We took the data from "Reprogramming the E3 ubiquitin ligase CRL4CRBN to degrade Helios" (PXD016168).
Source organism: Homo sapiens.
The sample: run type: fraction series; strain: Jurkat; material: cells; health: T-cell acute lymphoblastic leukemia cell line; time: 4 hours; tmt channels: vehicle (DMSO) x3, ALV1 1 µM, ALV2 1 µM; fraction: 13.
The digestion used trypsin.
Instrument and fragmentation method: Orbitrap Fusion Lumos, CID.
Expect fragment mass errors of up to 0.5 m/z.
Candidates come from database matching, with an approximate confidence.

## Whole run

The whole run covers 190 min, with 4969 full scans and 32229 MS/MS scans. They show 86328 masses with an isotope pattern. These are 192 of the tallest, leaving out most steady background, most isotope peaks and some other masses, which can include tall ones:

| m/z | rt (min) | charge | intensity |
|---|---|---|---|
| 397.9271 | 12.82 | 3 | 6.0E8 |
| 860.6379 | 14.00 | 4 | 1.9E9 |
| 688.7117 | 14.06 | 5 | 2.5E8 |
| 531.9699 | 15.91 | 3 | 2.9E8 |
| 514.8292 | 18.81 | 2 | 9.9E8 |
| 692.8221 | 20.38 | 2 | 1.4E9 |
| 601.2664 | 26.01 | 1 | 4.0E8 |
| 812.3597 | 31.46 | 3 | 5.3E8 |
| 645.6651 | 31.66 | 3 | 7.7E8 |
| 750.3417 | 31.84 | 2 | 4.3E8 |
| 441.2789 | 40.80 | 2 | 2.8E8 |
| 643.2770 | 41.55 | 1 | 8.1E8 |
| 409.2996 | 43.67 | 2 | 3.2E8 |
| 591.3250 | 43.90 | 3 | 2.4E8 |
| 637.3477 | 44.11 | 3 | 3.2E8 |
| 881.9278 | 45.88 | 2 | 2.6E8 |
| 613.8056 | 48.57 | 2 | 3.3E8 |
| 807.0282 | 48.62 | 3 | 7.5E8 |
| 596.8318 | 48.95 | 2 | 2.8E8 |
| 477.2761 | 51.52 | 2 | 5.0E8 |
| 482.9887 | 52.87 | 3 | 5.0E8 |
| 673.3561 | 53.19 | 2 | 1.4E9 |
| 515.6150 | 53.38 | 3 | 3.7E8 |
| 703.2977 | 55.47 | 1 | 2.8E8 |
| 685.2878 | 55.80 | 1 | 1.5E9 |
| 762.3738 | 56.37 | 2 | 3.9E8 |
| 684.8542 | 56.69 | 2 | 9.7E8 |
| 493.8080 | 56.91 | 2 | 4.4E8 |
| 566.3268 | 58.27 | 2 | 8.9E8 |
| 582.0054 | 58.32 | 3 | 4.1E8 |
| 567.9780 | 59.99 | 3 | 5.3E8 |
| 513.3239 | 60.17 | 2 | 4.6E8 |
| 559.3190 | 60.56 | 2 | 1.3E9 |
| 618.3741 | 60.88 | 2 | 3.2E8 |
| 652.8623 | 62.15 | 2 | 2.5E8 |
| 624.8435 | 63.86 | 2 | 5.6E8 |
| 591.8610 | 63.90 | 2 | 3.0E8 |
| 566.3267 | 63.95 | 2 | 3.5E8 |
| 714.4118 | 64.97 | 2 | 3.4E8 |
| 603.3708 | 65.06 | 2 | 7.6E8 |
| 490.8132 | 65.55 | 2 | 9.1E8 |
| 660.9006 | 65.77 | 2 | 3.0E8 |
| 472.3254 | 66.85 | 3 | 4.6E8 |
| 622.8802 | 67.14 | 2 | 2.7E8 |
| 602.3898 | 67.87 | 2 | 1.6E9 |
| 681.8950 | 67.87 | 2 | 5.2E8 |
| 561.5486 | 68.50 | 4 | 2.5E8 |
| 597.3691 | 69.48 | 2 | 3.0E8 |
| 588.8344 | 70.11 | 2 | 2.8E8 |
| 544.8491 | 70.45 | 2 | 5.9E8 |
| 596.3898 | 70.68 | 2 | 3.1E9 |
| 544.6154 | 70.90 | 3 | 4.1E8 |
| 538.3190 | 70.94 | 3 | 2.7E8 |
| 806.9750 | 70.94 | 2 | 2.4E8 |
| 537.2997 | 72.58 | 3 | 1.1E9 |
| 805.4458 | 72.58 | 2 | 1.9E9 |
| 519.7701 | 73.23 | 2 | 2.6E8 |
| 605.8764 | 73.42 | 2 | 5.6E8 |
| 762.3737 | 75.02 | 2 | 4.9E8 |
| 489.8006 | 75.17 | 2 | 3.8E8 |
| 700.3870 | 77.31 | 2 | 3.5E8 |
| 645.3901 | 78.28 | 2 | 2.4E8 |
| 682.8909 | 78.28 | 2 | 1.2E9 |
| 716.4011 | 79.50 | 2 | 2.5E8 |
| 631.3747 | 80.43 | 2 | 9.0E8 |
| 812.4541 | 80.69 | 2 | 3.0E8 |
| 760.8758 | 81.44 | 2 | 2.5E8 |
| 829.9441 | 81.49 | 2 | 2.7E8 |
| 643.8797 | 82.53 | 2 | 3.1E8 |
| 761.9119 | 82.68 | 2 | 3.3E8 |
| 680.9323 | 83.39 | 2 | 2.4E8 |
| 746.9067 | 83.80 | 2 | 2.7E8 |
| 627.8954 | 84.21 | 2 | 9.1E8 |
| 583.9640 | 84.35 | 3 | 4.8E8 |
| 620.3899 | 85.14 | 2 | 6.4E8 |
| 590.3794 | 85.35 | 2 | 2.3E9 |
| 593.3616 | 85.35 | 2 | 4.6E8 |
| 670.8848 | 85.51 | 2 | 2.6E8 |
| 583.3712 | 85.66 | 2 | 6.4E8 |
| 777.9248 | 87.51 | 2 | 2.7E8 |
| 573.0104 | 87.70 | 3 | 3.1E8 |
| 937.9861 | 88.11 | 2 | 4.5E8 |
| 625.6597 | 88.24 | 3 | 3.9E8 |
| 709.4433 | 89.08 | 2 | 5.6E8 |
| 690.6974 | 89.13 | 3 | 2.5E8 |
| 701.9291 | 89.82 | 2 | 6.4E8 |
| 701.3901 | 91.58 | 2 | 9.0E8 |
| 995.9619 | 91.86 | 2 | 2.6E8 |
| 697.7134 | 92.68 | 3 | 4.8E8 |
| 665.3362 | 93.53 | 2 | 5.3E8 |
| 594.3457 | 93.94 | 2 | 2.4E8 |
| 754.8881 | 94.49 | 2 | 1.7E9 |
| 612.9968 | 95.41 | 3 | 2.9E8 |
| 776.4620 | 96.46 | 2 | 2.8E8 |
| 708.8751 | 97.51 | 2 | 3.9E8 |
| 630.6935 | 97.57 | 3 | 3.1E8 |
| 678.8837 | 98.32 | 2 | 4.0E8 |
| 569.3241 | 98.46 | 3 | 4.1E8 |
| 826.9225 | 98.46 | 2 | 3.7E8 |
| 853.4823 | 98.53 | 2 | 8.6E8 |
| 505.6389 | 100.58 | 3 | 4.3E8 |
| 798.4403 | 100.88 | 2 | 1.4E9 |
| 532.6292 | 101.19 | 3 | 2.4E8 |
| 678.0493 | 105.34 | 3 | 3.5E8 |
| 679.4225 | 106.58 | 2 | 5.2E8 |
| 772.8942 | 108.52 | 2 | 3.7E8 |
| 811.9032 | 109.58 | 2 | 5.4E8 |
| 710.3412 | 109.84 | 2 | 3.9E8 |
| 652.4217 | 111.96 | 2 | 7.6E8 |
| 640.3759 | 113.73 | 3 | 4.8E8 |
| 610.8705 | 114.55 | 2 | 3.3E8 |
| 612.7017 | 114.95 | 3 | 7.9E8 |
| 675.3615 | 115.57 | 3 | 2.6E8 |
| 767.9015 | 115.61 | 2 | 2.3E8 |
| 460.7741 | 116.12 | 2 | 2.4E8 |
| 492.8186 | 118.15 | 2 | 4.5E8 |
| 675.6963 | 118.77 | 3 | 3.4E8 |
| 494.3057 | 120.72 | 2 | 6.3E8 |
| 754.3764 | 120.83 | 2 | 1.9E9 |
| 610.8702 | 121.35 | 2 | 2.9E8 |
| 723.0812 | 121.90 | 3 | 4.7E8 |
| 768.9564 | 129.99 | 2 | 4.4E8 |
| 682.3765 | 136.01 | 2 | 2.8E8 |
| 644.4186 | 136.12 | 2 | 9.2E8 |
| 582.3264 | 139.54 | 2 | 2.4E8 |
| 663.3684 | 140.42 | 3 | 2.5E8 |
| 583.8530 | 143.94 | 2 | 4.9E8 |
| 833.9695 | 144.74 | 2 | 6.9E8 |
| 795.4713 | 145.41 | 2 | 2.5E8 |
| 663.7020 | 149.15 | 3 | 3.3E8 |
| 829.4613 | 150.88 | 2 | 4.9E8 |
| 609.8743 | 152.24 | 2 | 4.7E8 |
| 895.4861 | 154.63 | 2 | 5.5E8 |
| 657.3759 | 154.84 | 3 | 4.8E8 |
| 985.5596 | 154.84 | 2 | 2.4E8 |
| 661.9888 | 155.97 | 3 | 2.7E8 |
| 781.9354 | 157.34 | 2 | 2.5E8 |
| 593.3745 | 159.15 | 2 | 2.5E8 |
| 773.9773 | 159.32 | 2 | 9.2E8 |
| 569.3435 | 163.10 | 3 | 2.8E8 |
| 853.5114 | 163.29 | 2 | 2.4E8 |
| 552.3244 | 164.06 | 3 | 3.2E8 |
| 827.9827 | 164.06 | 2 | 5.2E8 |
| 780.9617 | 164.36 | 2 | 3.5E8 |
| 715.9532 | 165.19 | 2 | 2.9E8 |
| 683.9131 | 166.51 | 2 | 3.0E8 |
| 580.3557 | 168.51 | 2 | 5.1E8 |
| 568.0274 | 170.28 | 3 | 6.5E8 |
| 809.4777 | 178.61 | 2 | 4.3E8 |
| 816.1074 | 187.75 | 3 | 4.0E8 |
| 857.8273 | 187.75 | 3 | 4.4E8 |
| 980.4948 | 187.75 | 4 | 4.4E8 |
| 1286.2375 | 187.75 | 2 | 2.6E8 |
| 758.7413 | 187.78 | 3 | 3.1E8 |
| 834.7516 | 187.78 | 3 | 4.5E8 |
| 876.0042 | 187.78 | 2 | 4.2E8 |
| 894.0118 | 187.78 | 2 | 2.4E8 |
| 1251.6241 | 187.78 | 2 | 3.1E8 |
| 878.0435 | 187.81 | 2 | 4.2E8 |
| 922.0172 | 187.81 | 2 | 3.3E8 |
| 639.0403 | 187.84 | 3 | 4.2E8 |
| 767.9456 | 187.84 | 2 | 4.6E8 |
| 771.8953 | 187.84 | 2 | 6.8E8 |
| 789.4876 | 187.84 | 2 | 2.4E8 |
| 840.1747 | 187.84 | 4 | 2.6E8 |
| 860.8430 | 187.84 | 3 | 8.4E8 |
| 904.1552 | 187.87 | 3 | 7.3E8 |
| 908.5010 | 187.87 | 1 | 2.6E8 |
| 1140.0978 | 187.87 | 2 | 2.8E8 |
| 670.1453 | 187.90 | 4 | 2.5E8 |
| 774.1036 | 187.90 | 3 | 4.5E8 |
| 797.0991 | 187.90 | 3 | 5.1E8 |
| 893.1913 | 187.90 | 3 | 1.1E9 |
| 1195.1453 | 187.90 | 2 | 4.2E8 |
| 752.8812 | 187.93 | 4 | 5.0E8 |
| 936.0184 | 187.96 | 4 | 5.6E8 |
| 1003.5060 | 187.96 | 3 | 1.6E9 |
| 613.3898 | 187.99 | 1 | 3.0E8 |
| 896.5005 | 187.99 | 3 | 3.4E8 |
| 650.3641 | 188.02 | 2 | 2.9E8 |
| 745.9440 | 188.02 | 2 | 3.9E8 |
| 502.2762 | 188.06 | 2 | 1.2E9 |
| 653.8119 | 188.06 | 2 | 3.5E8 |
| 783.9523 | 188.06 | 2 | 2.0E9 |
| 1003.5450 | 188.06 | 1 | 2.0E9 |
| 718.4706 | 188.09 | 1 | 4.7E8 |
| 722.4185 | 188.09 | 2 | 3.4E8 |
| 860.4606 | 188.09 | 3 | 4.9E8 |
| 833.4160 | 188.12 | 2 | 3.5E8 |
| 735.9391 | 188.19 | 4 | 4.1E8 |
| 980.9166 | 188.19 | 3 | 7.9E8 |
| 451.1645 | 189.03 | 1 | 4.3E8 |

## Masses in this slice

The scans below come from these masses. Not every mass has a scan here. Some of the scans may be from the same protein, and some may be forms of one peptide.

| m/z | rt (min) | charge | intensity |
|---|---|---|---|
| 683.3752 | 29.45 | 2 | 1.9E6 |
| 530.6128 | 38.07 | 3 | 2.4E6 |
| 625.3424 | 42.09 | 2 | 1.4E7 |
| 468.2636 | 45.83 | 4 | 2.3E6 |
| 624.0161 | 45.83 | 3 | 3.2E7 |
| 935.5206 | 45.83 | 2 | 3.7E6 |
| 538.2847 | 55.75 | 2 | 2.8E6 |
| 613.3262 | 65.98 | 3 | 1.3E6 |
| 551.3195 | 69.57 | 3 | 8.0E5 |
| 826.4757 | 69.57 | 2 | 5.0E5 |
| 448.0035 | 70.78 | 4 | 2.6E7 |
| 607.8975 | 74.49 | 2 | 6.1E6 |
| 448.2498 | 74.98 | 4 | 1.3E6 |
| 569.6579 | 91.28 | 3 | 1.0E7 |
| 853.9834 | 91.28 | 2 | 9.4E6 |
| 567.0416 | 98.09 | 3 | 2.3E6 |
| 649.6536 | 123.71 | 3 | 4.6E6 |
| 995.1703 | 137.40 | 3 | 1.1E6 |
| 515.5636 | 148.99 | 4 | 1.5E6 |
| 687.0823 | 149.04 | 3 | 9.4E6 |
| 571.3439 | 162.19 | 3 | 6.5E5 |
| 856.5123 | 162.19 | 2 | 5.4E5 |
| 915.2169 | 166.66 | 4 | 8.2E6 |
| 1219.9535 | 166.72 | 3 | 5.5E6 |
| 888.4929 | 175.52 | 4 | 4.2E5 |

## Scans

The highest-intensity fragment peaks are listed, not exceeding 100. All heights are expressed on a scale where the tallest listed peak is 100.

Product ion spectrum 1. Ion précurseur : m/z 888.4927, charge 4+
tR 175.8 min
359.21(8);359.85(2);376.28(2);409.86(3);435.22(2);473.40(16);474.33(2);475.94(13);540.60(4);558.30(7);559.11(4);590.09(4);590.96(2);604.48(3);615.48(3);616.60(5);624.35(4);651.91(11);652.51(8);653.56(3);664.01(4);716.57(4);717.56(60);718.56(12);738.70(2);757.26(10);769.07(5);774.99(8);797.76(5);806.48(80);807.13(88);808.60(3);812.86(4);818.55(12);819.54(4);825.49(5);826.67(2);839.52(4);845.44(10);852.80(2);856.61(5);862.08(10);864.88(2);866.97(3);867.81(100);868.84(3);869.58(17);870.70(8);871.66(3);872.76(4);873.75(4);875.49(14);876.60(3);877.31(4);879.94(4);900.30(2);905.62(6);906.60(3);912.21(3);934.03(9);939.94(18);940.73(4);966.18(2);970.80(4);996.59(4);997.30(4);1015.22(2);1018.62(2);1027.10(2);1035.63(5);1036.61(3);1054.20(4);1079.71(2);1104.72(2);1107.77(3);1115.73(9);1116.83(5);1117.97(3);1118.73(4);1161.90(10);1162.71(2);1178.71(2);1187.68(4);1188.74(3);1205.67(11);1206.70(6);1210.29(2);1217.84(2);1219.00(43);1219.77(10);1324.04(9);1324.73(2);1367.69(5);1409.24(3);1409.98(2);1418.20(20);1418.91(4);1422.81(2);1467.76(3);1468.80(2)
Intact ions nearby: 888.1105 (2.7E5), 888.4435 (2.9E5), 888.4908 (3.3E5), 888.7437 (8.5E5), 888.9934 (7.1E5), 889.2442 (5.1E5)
Assignments: y(1) +K[TMT6plex] (376.28), y(2) +P (473.40), y(4) +PM[Oxidation] (717.56), y(5) +T (818.55), y(6) +S (905.62), y(7) +L (1018.62), y(8) +P (1115.73), y(16)++ (970.80), b(6)++ (475.94), b(10)++ (651.91), b(12)++ +PL (757.26), b(13)++ +V (806.48), b(16)++ +PGL (939.94), b(18)++ +LD (1054.20), b(20)++ +QS (1161.90), b(21)++ +N (1219.00), b(23)++ +PL (1324.04), b(25)++ +ST (1418.20), y(2) iso1 (474.33), y(4) iso1 (718.56), y(6) iso1 (906.60), y(8) iso1 (1116.83)
Rank 1: [TMT6plex]-RPQQPNPPSAPLVPGLLDQSNPLSTPM[Oxidation]PK[TMT6plex]
Posterior probability: 99%
Source protein: General transcription factor 3C polypeptide 2 (GTF3C2, Q8WUA4)

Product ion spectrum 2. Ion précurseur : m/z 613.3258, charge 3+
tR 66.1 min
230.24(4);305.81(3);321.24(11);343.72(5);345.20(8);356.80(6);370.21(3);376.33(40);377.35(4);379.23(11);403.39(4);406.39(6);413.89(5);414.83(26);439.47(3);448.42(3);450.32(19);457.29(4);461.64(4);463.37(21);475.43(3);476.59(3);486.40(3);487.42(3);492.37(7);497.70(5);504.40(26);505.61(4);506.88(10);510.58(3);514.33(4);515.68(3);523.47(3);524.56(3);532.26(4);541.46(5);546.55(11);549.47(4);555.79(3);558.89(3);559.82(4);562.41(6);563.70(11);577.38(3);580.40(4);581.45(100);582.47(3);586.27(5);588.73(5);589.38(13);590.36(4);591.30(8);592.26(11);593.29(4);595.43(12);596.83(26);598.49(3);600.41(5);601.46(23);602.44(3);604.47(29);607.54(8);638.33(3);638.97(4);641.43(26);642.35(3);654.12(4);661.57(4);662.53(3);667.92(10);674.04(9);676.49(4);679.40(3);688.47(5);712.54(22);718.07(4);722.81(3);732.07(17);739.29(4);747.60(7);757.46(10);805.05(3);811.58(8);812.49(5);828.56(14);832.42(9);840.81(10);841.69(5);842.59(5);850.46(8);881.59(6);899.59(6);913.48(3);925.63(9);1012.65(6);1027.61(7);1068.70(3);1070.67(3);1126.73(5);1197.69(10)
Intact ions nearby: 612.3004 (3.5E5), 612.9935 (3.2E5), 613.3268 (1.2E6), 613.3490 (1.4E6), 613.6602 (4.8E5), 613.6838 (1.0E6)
Assignments: y(1) +K[TMT6plex] (376.33), y(6) (913.48), y(6)++ (457.29), b(3) +[TMT6plex]-LEQ (600.41), b(6) +PDL (925.63), b(7) +S (1012.65), b(7)++ (506.88), b(11)++ (732.07), y(3)-H2O (592.26), y(2) or b(6)++ (463.37), prec-H2O+++ (607.54), y(1) iso1 (377.35)
Rank 1: [TMT6plex]-LEQPDLSSEM[Oxidation]SK[TMT6plex]
Posterior probability: 99%
Source protein: General transcription factor 3C polypeptide 2 (GTF3C2, Q8WUA4)

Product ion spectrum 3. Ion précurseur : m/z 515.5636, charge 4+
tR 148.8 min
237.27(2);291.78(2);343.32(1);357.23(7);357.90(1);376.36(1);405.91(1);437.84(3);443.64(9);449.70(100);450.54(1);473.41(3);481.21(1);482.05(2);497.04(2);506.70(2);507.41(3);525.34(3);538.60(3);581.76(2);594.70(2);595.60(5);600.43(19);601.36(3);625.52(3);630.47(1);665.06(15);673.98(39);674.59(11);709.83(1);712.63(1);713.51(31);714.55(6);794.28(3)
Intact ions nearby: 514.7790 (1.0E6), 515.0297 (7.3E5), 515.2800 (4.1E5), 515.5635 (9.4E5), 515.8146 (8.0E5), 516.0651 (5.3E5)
Assignments: y(2) +PK[TMT6plex] (473.41), y(2)++ (237.27), y(9)++ (625.52), y(10)++ +P (673.98), b(4) (600.43), b(5) +L (713.51), y(10)-H2O++ (665.06), y(10)-H2O+++ (443.64), b(7)++ or y(10)+++ (449.70), b(4) iso1 (601.36), b(5) iso1 (714.55)
Rank 1: [TMT6plex]-LISGLPSLNHPVEPK[TMT6plex]
Posterior probability: 99%
Source protein: N-alpha-acetyltransferase 25, NatB auxiliary subunit (NAA25, Q14CX7)

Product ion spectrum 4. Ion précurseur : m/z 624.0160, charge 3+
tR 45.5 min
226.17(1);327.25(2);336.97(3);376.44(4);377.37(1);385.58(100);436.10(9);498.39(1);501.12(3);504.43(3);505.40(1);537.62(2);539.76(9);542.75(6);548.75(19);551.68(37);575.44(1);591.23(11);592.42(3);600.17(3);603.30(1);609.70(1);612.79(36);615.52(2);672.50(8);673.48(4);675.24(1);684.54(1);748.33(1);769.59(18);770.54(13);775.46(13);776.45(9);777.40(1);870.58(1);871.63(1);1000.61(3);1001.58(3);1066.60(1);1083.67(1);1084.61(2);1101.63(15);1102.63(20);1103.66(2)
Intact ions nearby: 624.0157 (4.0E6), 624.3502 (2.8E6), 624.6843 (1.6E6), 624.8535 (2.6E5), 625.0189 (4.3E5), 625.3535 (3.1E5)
Assignments: y(1) +K[TMT6plex] (376.44), y(2) +Q (504.43), y(4) +PA (672.50), y(4)++ (336.97), y(5) +P (769.59), y(5)++ (385.58), y(6) +T (870.58), y(6)++ (436.10), y(8)++ +PQ (548.75), y(9)++ +E (612.79), b(5) (775.46), b(7) +PQ (1000.61), b(7)++ (501.12), b(8) +T (1101.63), b(8)++ (551.68), b(9)++ +P (600.17), y(8)-H2O++ or y(8)-NH3++ (539.76), y(1) iso1 (377.37), y(2) iso1 (505.40), y(4) iso1 (673.48)
Rank 1: [TMT6plex]-ELSSEPQTPPAQK[TMT6plex]
Posterior probability: 99%
Source protein: Microtubule-associated protein 1A (MAP1A, P78559)

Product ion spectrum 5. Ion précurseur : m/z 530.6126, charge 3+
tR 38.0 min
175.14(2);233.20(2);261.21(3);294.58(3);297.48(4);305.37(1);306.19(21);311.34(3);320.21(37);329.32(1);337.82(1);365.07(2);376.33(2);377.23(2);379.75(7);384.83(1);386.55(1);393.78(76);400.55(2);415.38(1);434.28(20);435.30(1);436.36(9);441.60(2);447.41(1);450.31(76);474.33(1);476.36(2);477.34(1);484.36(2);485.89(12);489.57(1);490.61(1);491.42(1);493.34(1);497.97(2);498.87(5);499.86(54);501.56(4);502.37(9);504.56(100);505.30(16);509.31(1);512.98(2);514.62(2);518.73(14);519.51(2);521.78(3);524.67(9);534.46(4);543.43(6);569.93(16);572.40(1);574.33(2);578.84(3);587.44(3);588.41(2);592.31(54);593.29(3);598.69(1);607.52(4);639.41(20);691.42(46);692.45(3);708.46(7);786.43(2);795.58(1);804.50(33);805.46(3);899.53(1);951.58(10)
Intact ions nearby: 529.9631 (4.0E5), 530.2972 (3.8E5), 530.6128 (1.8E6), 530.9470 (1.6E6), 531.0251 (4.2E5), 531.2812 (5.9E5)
Assignments: y(4) (434.28), y(5) +A (505.30), y(6) +S (592.31), y(7) +V (691.42), y(8) +L (804.50), y(9) +F (951.58), b(3) +[TMT6plex]-ANS (502.37), b(4) +H (639.41), b(4)++ (320.21), b(5) +F (786.43), b(5)++ (393.78), b(6)++ +L (450.31), b(7)++ +V (499.86), b(8)++ +S (543.43), b(9)++ +A (578.84), b(10)++ +G (607.52), b(12)++ +SD (708.46), b(8)-H2O++ (534.46), b(9)-H2O++ (569.93), prec-H2O+++ (524.67), y(4) iso1 (435.30), y(6) iso1 (593.29), y(7) iso1 (692.45), y(8) iso1 (805.46)
Rank 1: [TMT6plex]-ANSHFLVSAGSDR
Posterior probability: 99%
Source protein: General transcription factor 3C polypeptide 2 (GTF3C2, Q8WUA4)

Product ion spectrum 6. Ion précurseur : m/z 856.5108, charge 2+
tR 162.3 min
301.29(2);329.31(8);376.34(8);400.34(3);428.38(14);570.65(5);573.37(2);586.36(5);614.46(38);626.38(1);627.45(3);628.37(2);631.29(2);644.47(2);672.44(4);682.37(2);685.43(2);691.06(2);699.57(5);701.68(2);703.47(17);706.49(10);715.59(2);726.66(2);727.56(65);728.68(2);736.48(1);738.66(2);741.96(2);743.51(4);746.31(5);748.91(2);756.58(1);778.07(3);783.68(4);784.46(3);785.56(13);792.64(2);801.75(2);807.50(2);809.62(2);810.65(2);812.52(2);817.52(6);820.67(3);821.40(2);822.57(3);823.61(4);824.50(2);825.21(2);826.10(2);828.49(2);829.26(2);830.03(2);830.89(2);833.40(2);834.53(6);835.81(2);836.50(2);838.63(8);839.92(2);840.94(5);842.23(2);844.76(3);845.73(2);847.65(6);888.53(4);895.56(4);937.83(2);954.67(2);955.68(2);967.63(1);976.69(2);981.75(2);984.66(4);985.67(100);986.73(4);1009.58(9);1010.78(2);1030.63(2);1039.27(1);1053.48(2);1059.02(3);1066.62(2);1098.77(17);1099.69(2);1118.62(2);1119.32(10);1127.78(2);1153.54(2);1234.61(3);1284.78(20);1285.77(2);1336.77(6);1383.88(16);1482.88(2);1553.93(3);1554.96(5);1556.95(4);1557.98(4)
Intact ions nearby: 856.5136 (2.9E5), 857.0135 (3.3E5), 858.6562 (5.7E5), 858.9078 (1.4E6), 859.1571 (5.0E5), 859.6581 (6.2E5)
Assignments: y(1) +K[TMT6plex] (376.34), y(4) +PTE (703.47), y(5) +N (817.52), y(6) +A (888.53), y(7) +P (985.67), y(8) +L (1098.77), y(9) +W (1284.78), y(10) +V (1383.88), b(1) +[TMT6plex]-V (329.31), b(2) +V (428.38), b(3) +W (614.46), b(4) +L (727.56), b(6) +PA (895.56), b(7) +N (1009.58), b(10) +PTE (1336.77), y(4)-H2O (685.43), a(1) (301.29), a(2) (400.34), a(3) (586.36), a(4) (699.57), prec-H2O++ (847.65), b(4) iso1 (728.68), y(7) iso1 (986.73), b(7) iso1 (1010.78), y(8) iso1 (1099.69), y(9) iso1 (1285.77)
Rank 1: [TMT6plex]-VVWLPANPTEK[TMT6plex]
Posterior probability: 99%
Source protein: Microtubule-associated protein 1A (MAP1A, P78559)

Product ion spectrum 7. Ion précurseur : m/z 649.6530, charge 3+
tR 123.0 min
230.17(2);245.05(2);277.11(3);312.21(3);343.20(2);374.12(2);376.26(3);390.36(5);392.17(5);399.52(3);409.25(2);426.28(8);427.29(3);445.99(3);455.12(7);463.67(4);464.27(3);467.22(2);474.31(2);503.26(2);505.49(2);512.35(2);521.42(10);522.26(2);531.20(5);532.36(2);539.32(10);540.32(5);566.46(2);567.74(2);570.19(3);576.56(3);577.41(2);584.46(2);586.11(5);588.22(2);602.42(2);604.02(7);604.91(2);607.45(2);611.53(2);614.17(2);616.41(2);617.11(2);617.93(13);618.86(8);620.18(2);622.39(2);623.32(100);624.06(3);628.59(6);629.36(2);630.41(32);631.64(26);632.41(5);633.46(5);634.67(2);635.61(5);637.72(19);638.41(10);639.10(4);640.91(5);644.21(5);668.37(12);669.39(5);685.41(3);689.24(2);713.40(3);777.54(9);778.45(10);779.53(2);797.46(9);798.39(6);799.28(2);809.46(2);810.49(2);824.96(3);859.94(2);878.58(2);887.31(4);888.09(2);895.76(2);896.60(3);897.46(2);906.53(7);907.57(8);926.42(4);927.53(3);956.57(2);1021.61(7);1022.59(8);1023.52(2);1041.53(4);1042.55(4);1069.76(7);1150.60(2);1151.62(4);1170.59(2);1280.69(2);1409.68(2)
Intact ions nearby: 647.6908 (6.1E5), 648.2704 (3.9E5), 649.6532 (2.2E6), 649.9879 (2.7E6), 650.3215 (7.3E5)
Assignments: y(2) +HR (312.21), y(3) +N (426.28), y(4) +L (539.32), y(5) +E (668.37), y(6) +E (797.46), y(7) +E (926.42), y(8) +D (1041.53), y(8)++ (521.42), y(9) +E (1170.59), b(2) +[TMT6plex]-PF (474.31), b(4) +GV (630.41), b(5) +F (777.54), b(6) +E (906.53), b(7) +D (1021.61), b(8) +E (1150.60), y(3)-NH3 (409.25), y(5) iso1 (669.39), y(6) iso1 (798.39)
Rank 1: [TMT6plex]-PFGVFEDEEELNHR
Posterior probability: 99%
Source protein: Poly(A) polymerase gamma (PAPOLG, Q9BWT3)

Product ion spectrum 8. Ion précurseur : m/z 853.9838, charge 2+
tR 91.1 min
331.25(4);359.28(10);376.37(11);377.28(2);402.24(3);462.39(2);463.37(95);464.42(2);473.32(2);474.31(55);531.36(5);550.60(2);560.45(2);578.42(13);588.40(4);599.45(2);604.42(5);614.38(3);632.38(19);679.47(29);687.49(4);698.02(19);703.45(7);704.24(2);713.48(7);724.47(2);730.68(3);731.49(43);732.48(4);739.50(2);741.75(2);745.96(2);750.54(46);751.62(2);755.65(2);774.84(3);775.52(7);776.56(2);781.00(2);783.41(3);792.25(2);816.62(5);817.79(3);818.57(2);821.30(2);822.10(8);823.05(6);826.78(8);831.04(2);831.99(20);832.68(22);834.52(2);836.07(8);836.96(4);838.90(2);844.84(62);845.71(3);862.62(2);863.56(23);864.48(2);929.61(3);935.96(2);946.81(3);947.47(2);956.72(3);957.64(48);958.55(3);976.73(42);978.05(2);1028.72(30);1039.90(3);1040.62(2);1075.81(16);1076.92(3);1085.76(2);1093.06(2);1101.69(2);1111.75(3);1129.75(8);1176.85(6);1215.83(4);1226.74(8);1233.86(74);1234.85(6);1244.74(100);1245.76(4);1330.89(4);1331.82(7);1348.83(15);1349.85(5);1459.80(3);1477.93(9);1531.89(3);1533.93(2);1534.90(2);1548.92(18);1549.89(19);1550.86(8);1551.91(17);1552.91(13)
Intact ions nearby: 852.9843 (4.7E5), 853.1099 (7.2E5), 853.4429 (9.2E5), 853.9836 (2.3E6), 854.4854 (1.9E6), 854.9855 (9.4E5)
Assignments: y(1) +K[TMT6plex] (376.37), y(2) +S (463.37), y(3) +D (578.42), y(4) +T (679.47), y(5) +A (750.54), y(6) +L (863.56), y(7) +L (976.73), y(8) +V (1075.81), y(9) +T (1176.85), y(10) +G (1233.86), y(11) +D (1348.83), b(1) +[TMT6plex]-E (359.28), b(2) +D (474.31), b(3) +G (531.36), b(4) +T (632.38), b(5) +V (731.49), b(7) +LL (957.64), b(8) +A (1028.72), b(9) +T (1129.75), b(10) +D (1244.74), y(10)-H2O (1215.83), y(11)-H2O (1330.89), b(4)-H2O (614.38), b(5)-H2O (713.48), b(9)-H2O (1111.75), b(10)-H2O (1226.74), a(1) (331.25), a(4) (604.42), a(5) (703.45), a(7) (929.61), prec-H2O++ (844.84), y(1) iso1 (377.28), y(2) iso1 (464.42), y(5) iso1 (751.62), y(6) iso1 (864.48), b(7) iso1 (958.55), y(8) iso1 (1076.92), y(10) iso1 (1234.85), b(10) iso1 (1245.76), y(11) iso1 (1349.85)
Rank 1: [TMT6plex]-EDGTVLLATDSK[TMT6plex]
Posterior probability: 99%
Source protein: Nuclear receptor subfamily 2 group C member 2 (NR2C2, P49116)

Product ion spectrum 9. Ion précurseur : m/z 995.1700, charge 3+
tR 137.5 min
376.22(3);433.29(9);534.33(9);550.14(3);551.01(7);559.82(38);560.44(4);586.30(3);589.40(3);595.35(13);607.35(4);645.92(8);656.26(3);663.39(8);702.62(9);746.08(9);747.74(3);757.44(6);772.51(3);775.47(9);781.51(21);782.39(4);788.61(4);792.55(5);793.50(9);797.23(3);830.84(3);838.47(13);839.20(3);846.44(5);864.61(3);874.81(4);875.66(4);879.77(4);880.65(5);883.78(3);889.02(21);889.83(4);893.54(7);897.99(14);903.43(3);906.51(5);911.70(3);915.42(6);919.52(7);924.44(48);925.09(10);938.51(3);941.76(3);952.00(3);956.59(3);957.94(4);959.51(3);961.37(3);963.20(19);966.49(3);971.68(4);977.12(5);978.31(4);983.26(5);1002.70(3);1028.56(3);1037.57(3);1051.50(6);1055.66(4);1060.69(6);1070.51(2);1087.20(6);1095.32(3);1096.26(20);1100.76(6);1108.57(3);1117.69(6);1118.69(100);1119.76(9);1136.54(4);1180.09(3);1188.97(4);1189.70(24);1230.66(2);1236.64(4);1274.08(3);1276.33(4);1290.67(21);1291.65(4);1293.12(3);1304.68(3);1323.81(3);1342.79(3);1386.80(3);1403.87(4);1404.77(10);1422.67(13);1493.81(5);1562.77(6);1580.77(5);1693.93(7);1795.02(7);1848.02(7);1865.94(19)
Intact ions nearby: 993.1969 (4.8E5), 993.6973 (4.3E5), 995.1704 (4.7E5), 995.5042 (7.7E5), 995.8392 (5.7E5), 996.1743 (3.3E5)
Assignments: y(1) +K[TMT6plex] (376.22), y(2) +G (433.29), y(3) +T (534.33), y(4) +E (663.39), y(5) +E (792.55), y(6) +T (893.54), y(8) +PQ (1118.69), y(8)++ (559.82), y(9) +A (1189.70), y(9)++ (595.35), y(10) +T (1290.67), y(11) +L (1403.87), y(11)++ (702.62), y(12)++ +S (746.08), y(13)++ +A (781.51), y(16)++ +QSV (938.51), y(18)++ +ED (1060.69), y(19)++ +A (1096.26), b(6) (607.35), b(8) +SV (793.50), b(11) +AED (1108.57), b(12) +Q (1236.64), b(14) +SV (1422.67), b(15) +A (1493.81), b(16) +S (1580.77), b(17) +L (1693.93), b(18) +T (1795.02), b(18)++ (897.99), b(19) +A (1865.94), b(26)++ (1304.68), b(9)-H2O (846.44), b(16)-H2O (1562.77), b(17)-H2O++ (838.47), b(18)-H2O++ (889.02), b(19)-H2O++ (924.44), b(8)-H2O or y(5)-NH3 (775.47), y(8) iso1 (1119.76), y(10) iso1 (1291.65)
Rank 1: LSSFATSVAEDQSVASLTAPQTEETGK[TMT6plex]
Posterior probability: 99%
Source protein: Microtubule-associated protein 1A (MAP1A, P78559)

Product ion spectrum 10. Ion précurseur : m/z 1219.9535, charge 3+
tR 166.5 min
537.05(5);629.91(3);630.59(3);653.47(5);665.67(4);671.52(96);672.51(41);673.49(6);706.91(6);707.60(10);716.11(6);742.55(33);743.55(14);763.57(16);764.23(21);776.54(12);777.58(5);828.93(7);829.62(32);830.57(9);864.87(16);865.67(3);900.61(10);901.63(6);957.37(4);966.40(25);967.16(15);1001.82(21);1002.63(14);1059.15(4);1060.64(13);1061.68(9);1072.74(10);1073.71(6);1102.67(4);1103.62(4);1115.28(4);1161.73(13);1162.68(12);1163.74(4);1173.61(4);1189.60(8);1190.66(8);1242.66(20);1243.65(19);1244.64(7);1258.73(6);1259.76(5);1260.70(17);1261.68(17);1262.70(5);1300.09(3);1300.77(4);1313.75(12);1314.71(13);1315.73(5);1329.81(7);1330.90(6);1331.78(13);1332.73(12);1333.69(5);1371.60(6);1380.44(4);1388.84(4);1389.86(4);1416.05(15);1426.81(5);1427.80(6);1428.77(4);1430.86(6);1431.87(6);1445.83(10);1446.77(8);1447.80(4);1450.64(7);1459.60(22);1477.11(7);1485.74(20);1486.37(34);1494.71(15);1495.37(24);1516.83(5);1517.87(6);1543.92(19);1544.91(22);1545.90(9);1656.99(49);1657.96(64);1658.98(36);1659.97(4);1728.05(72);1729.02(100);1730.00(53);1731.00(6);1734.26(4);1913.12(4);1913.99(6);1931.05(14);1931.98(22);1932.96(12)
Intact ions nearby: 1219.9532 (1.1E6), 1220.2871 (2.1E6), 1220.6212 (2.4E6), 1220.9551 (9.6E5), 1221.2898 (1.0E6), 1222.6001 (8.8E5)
Assignments: y(6) (671.52), y(7) +A (742.55), y(8) +S (829.62), y(9) +A (900.61), y(10) +C[Carbamidomethyl] (1060.64), y(11) +T (1161.73), y(13) +GL (1331.78), y(14) +G (1388.84), y(15) +G (1445.83), y(16) +A (1516.83), y(20) (1931.05), y(20)++ (966.40), y(21)++ +A (1001.82), b(5) (776.54), b(8) +PQA (1072.74), b(10) +GE (1258.73), b(11) +A (1329.81), b(12) +T (1430.86), b(13) +L (1543.92), b(14) +L (1656.99), b(15) +A (1728.05), b(29)++ (1494.71), y(6)-H2O (653.47), y(13)-H2O (1313.75), y(13)-NH3 (1314.71), y(15)-H2O (1427.80), y(20)-NH3 (1913.99), y(6) iso1 (672.51), y(7) iso1 (743.55), b(5) iso1 (777.58), y(8) iso1 (830.57), y(9) iso1 (901.63), y(10) iso1 (1061.68), b(8) iso1 (1073.71), b(10) iso1 (1259.76), y(13)-NH3 iso1 (1315.73), b(11) iso1 (1330.90), y(13) iso1 (1332.73), b(12) iso1 (1431.87), y(15) iso1 (1446.77), b(13) iso1 (1544.91)
Rank 1: [TMT6plex]-VLSSC[Carbamidomethyl]PQAGEATLLAPSTEAGGGLTC[Carbamidomethyl]ASAPQGTLR
Posterior probability: 99%
Source protein: DNA-directed RNA polymerase I subunit RPA34 (POLR1G, O15446)

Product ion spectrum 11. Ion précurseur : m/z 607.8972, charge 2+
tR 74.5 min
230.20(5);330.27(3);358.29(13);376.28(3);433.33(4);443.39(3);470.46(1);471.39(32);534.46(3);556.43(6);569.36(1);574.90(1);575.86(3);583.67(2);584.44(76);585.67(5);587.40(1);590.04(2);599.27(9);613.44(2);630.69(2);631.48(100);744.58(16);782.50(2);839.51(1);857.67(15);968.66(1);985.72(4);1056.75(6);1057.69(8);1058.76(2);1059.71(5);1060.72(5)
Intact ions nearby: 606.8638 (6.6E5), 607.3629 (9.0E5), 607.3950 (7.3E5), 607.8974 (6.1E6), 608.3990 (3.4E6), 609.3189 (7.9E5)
Assignments: y(1) +K[TMT6plex] (376.28), y(2) +G (433.33), y(3) +T (534.46), y(4) +P (631.48), y(5) +I (744.58), y(6) +L (857.67), b(1) +[TMT6plex]-Q (358.29), b(2) +L (471.39), b(3) +I (584.44), b(5) +PT (782.50), y(4)-H2O (613.44), a(1) (330.27), a(2) (443.39), a(3) (556.43), prec-H2O++ (599.27)
Rank 1: [TMT6plex]-QLIPTGK[TMT6plex]
Posterior probability: 99%
Source protein: Activity-dependent neuroprotector homeobox protein 2 (ADNP2, Q6IQ32)

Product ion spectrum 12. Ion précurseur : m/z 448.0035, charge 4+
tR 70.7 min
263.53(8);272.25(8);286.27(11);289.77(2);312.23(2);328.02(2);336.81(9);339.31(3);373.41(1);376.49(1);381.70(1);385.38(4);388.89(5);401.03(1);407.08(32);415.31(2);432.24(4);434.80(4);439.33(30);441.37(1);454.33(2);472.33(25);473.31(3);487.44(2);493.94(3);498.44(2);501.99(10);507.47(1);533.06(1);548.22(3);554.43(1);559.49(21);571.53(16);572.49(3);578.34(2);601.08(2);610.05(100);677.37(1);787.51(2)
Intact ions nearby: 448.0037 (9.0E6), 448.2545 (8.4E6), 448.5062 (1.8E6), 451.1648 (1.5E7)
Assignments: y(4) (578.34), y(5)++ +V (339.31), y(6)++ +V (388.89), y(8)++ +LL (501.99), y(9)++ +D (559.49), y(10)++ +T (610.05), y(10)+++ (407.08), b(3) +[TMT6plex]-ANG (472.33), b(4) +V (571.53), b(4)++ (286.27), b(5)++ +T (336.81), y(10)-H2O++ (601.08), b(3) iso1 (473.31), b(4) iso1 (572.49)
Rank 1: [TMT6plex]-ANGVTDLLVVHEHR
Posterior probability: 99%
Source protein: U3 small nucleolar ribonucleoprotein protein IMP4 (IMP4, Q96G21)

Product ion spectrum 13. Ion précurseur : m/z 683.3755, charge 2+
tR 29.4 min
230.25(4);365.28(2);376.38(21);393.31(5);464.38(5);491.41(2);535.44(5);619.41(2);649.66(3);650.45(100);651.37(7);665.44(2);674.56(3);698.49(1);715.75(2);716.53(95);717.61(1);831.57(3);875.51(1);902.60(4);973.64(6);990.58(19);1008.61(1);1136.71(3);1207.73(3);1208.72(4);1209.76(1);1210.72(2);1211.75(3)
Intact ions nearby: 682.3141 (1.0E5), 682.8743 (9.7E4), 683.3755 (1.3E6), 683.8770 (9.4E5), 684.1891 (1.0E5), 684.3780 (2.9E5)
Assignments: y(1) +K[TMT6plex] (376.38), y(2) +D (491.41), y(3) +Q (619.41), y(4) +P (716.53), y(5) +D (831.57), y(6) +A (902.60), b(1) +[TMT6plex]-Y (393.31), b(2) +A (464.38), b(3) +A (535.44), b(4) +D (650.45), b(6) +PQ (875.51), b(7) +D (990.58), y(4)-H2O (698.49), prec-H2O++ (674.56), b(4) iso1 (651.37), y(4) iso1 (717.61)
Rank 1: [TMT6plex]-YAADPQDK[TMT6plex]
Posterior probability: 99%
Source protein: Deoxynucleotidyltransferase terminal-interacting protein 1 (DNTTIP1, Q9H147)

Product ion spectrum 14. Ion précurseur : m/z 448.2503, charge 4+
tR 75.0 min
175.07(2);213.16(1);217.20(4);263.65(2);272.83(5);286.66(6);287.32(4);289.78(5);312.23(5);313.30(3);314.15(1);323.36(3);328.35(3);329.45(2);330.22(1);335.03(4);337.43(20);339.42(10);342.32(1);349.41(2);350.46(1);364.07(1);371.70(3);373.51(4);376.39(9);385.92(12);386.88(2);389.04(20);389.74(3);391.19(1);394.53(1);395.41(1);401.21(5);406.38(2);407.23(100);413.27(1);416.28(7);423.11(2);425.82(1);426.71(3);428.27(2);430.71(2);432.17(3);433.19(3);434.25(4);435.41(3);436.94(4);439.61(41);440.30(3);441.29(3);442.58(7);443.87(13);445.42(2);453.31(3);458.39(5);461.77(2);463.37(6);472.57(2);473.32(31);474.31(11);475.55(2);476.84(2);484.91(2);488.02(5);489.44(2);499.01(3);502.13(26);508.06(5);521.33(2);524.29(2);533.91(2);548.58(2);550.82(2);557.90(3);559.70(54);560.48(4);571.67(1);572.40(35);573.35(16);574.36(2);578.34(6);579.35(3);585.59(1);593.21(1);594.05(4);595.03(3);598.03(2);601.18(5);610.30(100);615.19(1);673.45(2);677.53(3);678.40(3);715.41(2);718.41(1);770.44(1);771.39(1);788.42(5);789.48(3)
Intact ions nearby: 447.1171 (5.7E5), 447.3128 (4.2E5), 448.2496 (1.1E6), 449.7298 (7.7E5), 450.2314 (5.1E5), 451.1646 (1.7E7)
Against scan 12, this peptide measures about 0.99 Da heavier. Shared peaks include scan 12's y(4), y(5)++, y(6)++, y(8)++, y(9)++, y(10)++ and y(10)+++.
Assignments: y(1) +R (175.07), y(2) +H (312.23), y(4) +HE (578.34), y(5)++ +V (339.42), y(6)++ +V (389.04), y(8)++ +LL (502.13), y(9)++ +D (559.70), y(10)++ +T (610.30), y(10)+++ (407.23), b(2) +[TMT6plex]-AN[Deamidated] (416.28), b(3) +G (473.32), b(4) +V (572.40), b(5)++ +T (337.43), b(6) +D (788.42), prec-H2O++++ (443.87), b(3) iso1 (474.31), b(4) iso1 (573.35), b(6) iso1 (789.48)
Rank 1: [TMT6plex]-AN[Deamidated]GVTDLLVVHEHR
Posterior probability: 98%
Source protein: U3 small nucleolar ribonucleoprotein protein IMP4 (IMP4, Q96G21)

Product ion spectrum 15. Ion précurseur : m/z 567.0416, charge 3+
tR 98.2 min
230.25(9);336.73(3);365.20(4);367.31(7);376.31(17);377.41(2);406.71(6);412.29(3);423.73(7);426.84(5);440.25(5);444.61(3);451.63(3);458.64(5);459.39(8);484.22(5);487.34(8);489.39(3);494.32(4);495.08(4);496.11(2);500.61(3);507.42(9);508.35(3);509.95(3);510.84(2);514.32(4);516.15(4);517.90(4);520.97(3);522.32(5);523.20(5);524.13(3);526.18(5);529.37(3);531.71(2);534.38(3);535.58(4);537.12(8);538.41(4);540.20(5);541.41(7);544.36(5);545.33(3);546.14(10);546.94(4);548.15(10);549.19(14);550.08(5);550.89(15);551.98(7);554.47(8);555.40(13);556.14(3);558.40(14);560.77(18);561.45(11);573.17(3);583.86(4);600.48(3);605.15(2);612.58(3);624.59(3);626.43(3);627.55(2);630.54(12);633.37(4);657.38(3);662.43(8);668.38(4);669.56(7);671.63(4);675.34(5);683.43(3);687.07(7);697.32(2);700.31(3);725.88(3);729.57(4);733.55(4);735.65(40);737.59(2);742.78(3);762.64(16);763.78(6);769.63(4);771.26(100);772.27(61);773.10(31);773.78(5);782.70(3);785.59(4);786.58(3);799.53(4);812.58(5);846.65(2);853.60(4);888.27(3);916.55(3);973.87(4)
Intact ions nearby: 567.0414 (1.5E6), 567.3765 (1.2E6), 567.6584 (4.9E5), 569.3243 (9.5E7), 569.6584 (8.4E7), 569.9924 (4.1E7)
Assignments: y(1) +K[TMT6plex] (376.31), y(2) +K[TMT6plex] (733.55), y(3) +I (846.65), y(4)++ +A (459.39), y(7)++ +EVN (630.54), b(2) +[TMT6plex]-PL (440.25), b(4) +EV (668.38), b(6) +NA (853.60), b(8)++ +IK[TMT6plex] (662.43), prec-H2O+++ (561.45), y(1) iso1 (377.41)
Rank 1: [TMT6plex]-PLEVNAIK[TMT6plex]K[TMT6plex]
Posterior probability: 99%
Source protein: U4/U6.U5 tri-snRNP-associated protein 1 (SART1, O43290)

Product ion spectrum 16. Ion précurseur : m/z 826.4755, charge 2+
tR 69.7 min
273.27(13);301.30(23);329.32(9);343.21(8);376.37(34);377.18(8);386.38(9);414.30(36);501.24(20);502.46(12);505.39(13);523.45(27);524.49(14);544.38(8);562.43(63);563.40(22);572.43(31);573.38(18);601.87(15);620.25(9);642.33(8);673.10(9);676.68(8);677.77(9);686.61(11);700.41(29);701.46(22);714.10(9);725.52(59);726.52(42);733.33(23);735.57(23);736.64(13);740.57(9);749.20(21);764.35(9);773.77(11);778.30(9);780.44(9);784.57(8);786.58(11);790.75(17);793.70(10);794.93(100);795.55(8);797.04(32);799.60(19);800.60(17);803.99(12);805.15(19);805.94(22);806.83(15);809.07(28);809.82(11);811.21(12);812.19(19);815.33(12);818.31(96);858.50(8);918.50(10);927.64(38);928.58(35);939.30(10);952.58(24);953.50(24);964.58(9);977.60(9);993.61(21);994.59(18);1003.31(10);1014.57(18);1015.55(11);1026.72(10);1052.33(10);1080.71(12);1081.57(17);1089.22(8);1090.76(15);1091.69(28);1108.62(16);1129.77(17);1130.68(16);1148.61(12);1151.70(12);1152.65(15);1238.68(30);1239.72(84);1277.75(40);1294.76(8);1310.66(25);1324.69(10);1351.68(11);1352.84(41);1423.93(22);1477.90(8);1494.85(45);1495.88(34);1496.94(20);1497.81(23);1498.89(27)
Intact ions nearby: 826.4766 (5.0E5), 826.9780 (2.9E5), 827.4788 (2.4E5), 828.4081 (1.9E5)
Assignments: y(1) +K[TMT6plex] (376.37), y(2) +E (505.39), y(3) +G (562.43), y(4) +Y (725.52), y(6) +QV (952.58), y(7) +Q (1080.71), y(8) +A (1151.70), y(9) +S (1238.68), y(10) +I (1351.68), y(10)++ (676.68), b(1) +[TMT6plex]-A (301.30), b(2) +I (414.30), b(4) +SA (572.43), b(5) +Q (700.41), b(7) +QV (927.64), b(8) +Y (1090.76), b(9)-H2O (1129.77), a(1) (273.27), a(2) (386.38), a(4) or y(3)-H2O (544.38), y(1) iso1 (377.18), y(3) iso1 (563.40)
Rank 1: [TMT6plex]-AISAQQVYGEK[TMT6plex]
Posterior probability: 99%
Source protein: Enhancer of polycomb homolog 1 (EPC1, Q9H2F5)

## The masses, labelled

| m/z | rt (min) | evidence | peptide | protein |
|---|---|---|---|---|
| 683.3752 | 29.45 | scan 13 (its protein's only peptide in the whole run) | [TMT6plex]-YAADPQDK[TMT6plex] | DNTTIP1 (rests on one peptide) |
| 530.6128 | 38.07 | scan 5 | [TMT6plex]-ANSHFLVSAGSDR | GTF3C2 |
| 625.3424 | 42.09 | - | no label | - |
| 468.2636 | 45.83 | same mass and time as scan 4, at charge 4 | [TMT6plex]-ELSSEPQTPPAQK[TMT6plex] | MAP1A |
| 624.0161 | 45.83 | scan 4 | [TMT6plex]-ELSSEPQTPPAQK[TMT6plex] | MAP1A |
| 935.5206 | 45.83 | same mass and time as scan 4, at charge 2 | [TMT6plex]-ELSSEPQTPPAQK[TMT6plex] | MAP1A |
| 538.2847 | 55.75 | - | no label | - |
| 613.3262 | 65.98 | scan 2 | [TMT6plex]-LEQPDLSSEM[Oxidation]SK[TMT6plex] | GTF3C2 |
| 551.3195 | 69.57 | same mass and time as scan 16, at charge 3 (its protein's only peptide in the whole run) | [TMT6plex]-AISAQQVYGEK[TMT6plex] | EPC1 (rests on one peptide) |
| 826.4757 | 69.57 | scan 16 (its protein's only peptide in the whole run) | [TMT6plex]-AISAQQVYGEK[TMT6plex] | EPC1 (rests on one peptide) |
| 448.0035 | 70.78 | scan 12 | [TMT6plex]-ANGVTDLLVVHEHR | IMP4 |
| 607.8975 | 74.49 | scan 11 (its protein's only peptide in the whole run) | [TMT6plex]-QLIPTGK[TMT6plex] | ADNP2 (rests on one peptide) |
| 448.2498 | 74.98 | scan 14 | [TMT6plex]-AN[Deamidated]GVTDLLVVHEHR | IMP4 |
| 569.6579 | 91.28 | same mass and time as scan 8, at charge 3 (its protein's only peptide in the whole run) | [TMT6plex]-EDGTVLLATDSK[TMT6plex] | NR2C2 (rests on one peptide) |
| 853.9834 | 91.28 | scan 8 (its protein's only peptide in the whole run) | [TMT6plex]-EDGTVLLATDSK[TMT6plex] | NR2C2 (rests on one peptide) |
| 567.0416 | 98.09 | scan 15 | [TMT6plex]-PLEVNAIK[TMT6plex]K[TMT6plex] | SART1 |
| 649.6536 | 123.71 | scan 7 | [TMT6plex]-PFGVFEDEEELNHR | PAPOLG |
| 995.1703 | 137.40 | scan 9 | LSSFATSVAEDQSVASLTAPQTEETGK[TMT6plex] | MAP1A |
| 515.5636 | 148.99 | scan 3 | [TMT6plex]-LISGLPSLNHPVEPK[TMT6plex] | NAA25 |
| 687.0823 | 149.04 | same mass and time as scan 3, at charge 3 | [TMT6plex]-LISGLPSLNHPVEPK[TMT6plex] | NAA25 |
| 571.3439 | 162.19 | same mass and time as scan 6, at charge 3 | [TMT6plex]-VVWLPANPTEK[TMT6plex] | MAP1A |
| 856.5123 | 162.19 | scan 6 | [TMT6plex]-VVWLPANPTEK[TMT6plex] | MAP1A |
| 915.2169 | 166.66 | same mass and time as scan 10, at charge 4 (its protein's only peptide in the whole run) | [TMT6plex]-VLSSC[Carbamidomethyl]PQAGEATLLAPSTEAGGGLTC[Carbamidomethyl]ASAPQGTLR | POLR1G (rests on one peptide) |
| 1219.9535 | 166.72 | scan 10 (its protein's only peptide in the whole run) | [TMT6plex]-VLSSC[Carbamidomethyl]PQAGEATLLAPSTEAGGGLTC[Carbamidomethyl]ASAPQGTLR | POLR1G (rests on one peptide) |
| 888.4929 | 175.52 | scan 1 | [TMT6plex]-RPQQPNPPSAPLVPGLLDQSNPLSTPM[Oxidation]PK[TMT6plex] | GTF3C2 |

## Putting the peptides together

- Scans 1, 2 and 5: 3 peptides of General transcription factor 3C polypeptide 2 (GTF3C2, Q8WUA4). These scans cover residues 79-90, 113-141 and 624-636 of its 911 residues.
- Scans 4, 6 and 9: 3 peptides of Microtubule-associated protein 1A (MAP1A, P78559). These scans cover residues 251-261, 497-509 and 838-864 of its 2803 residues.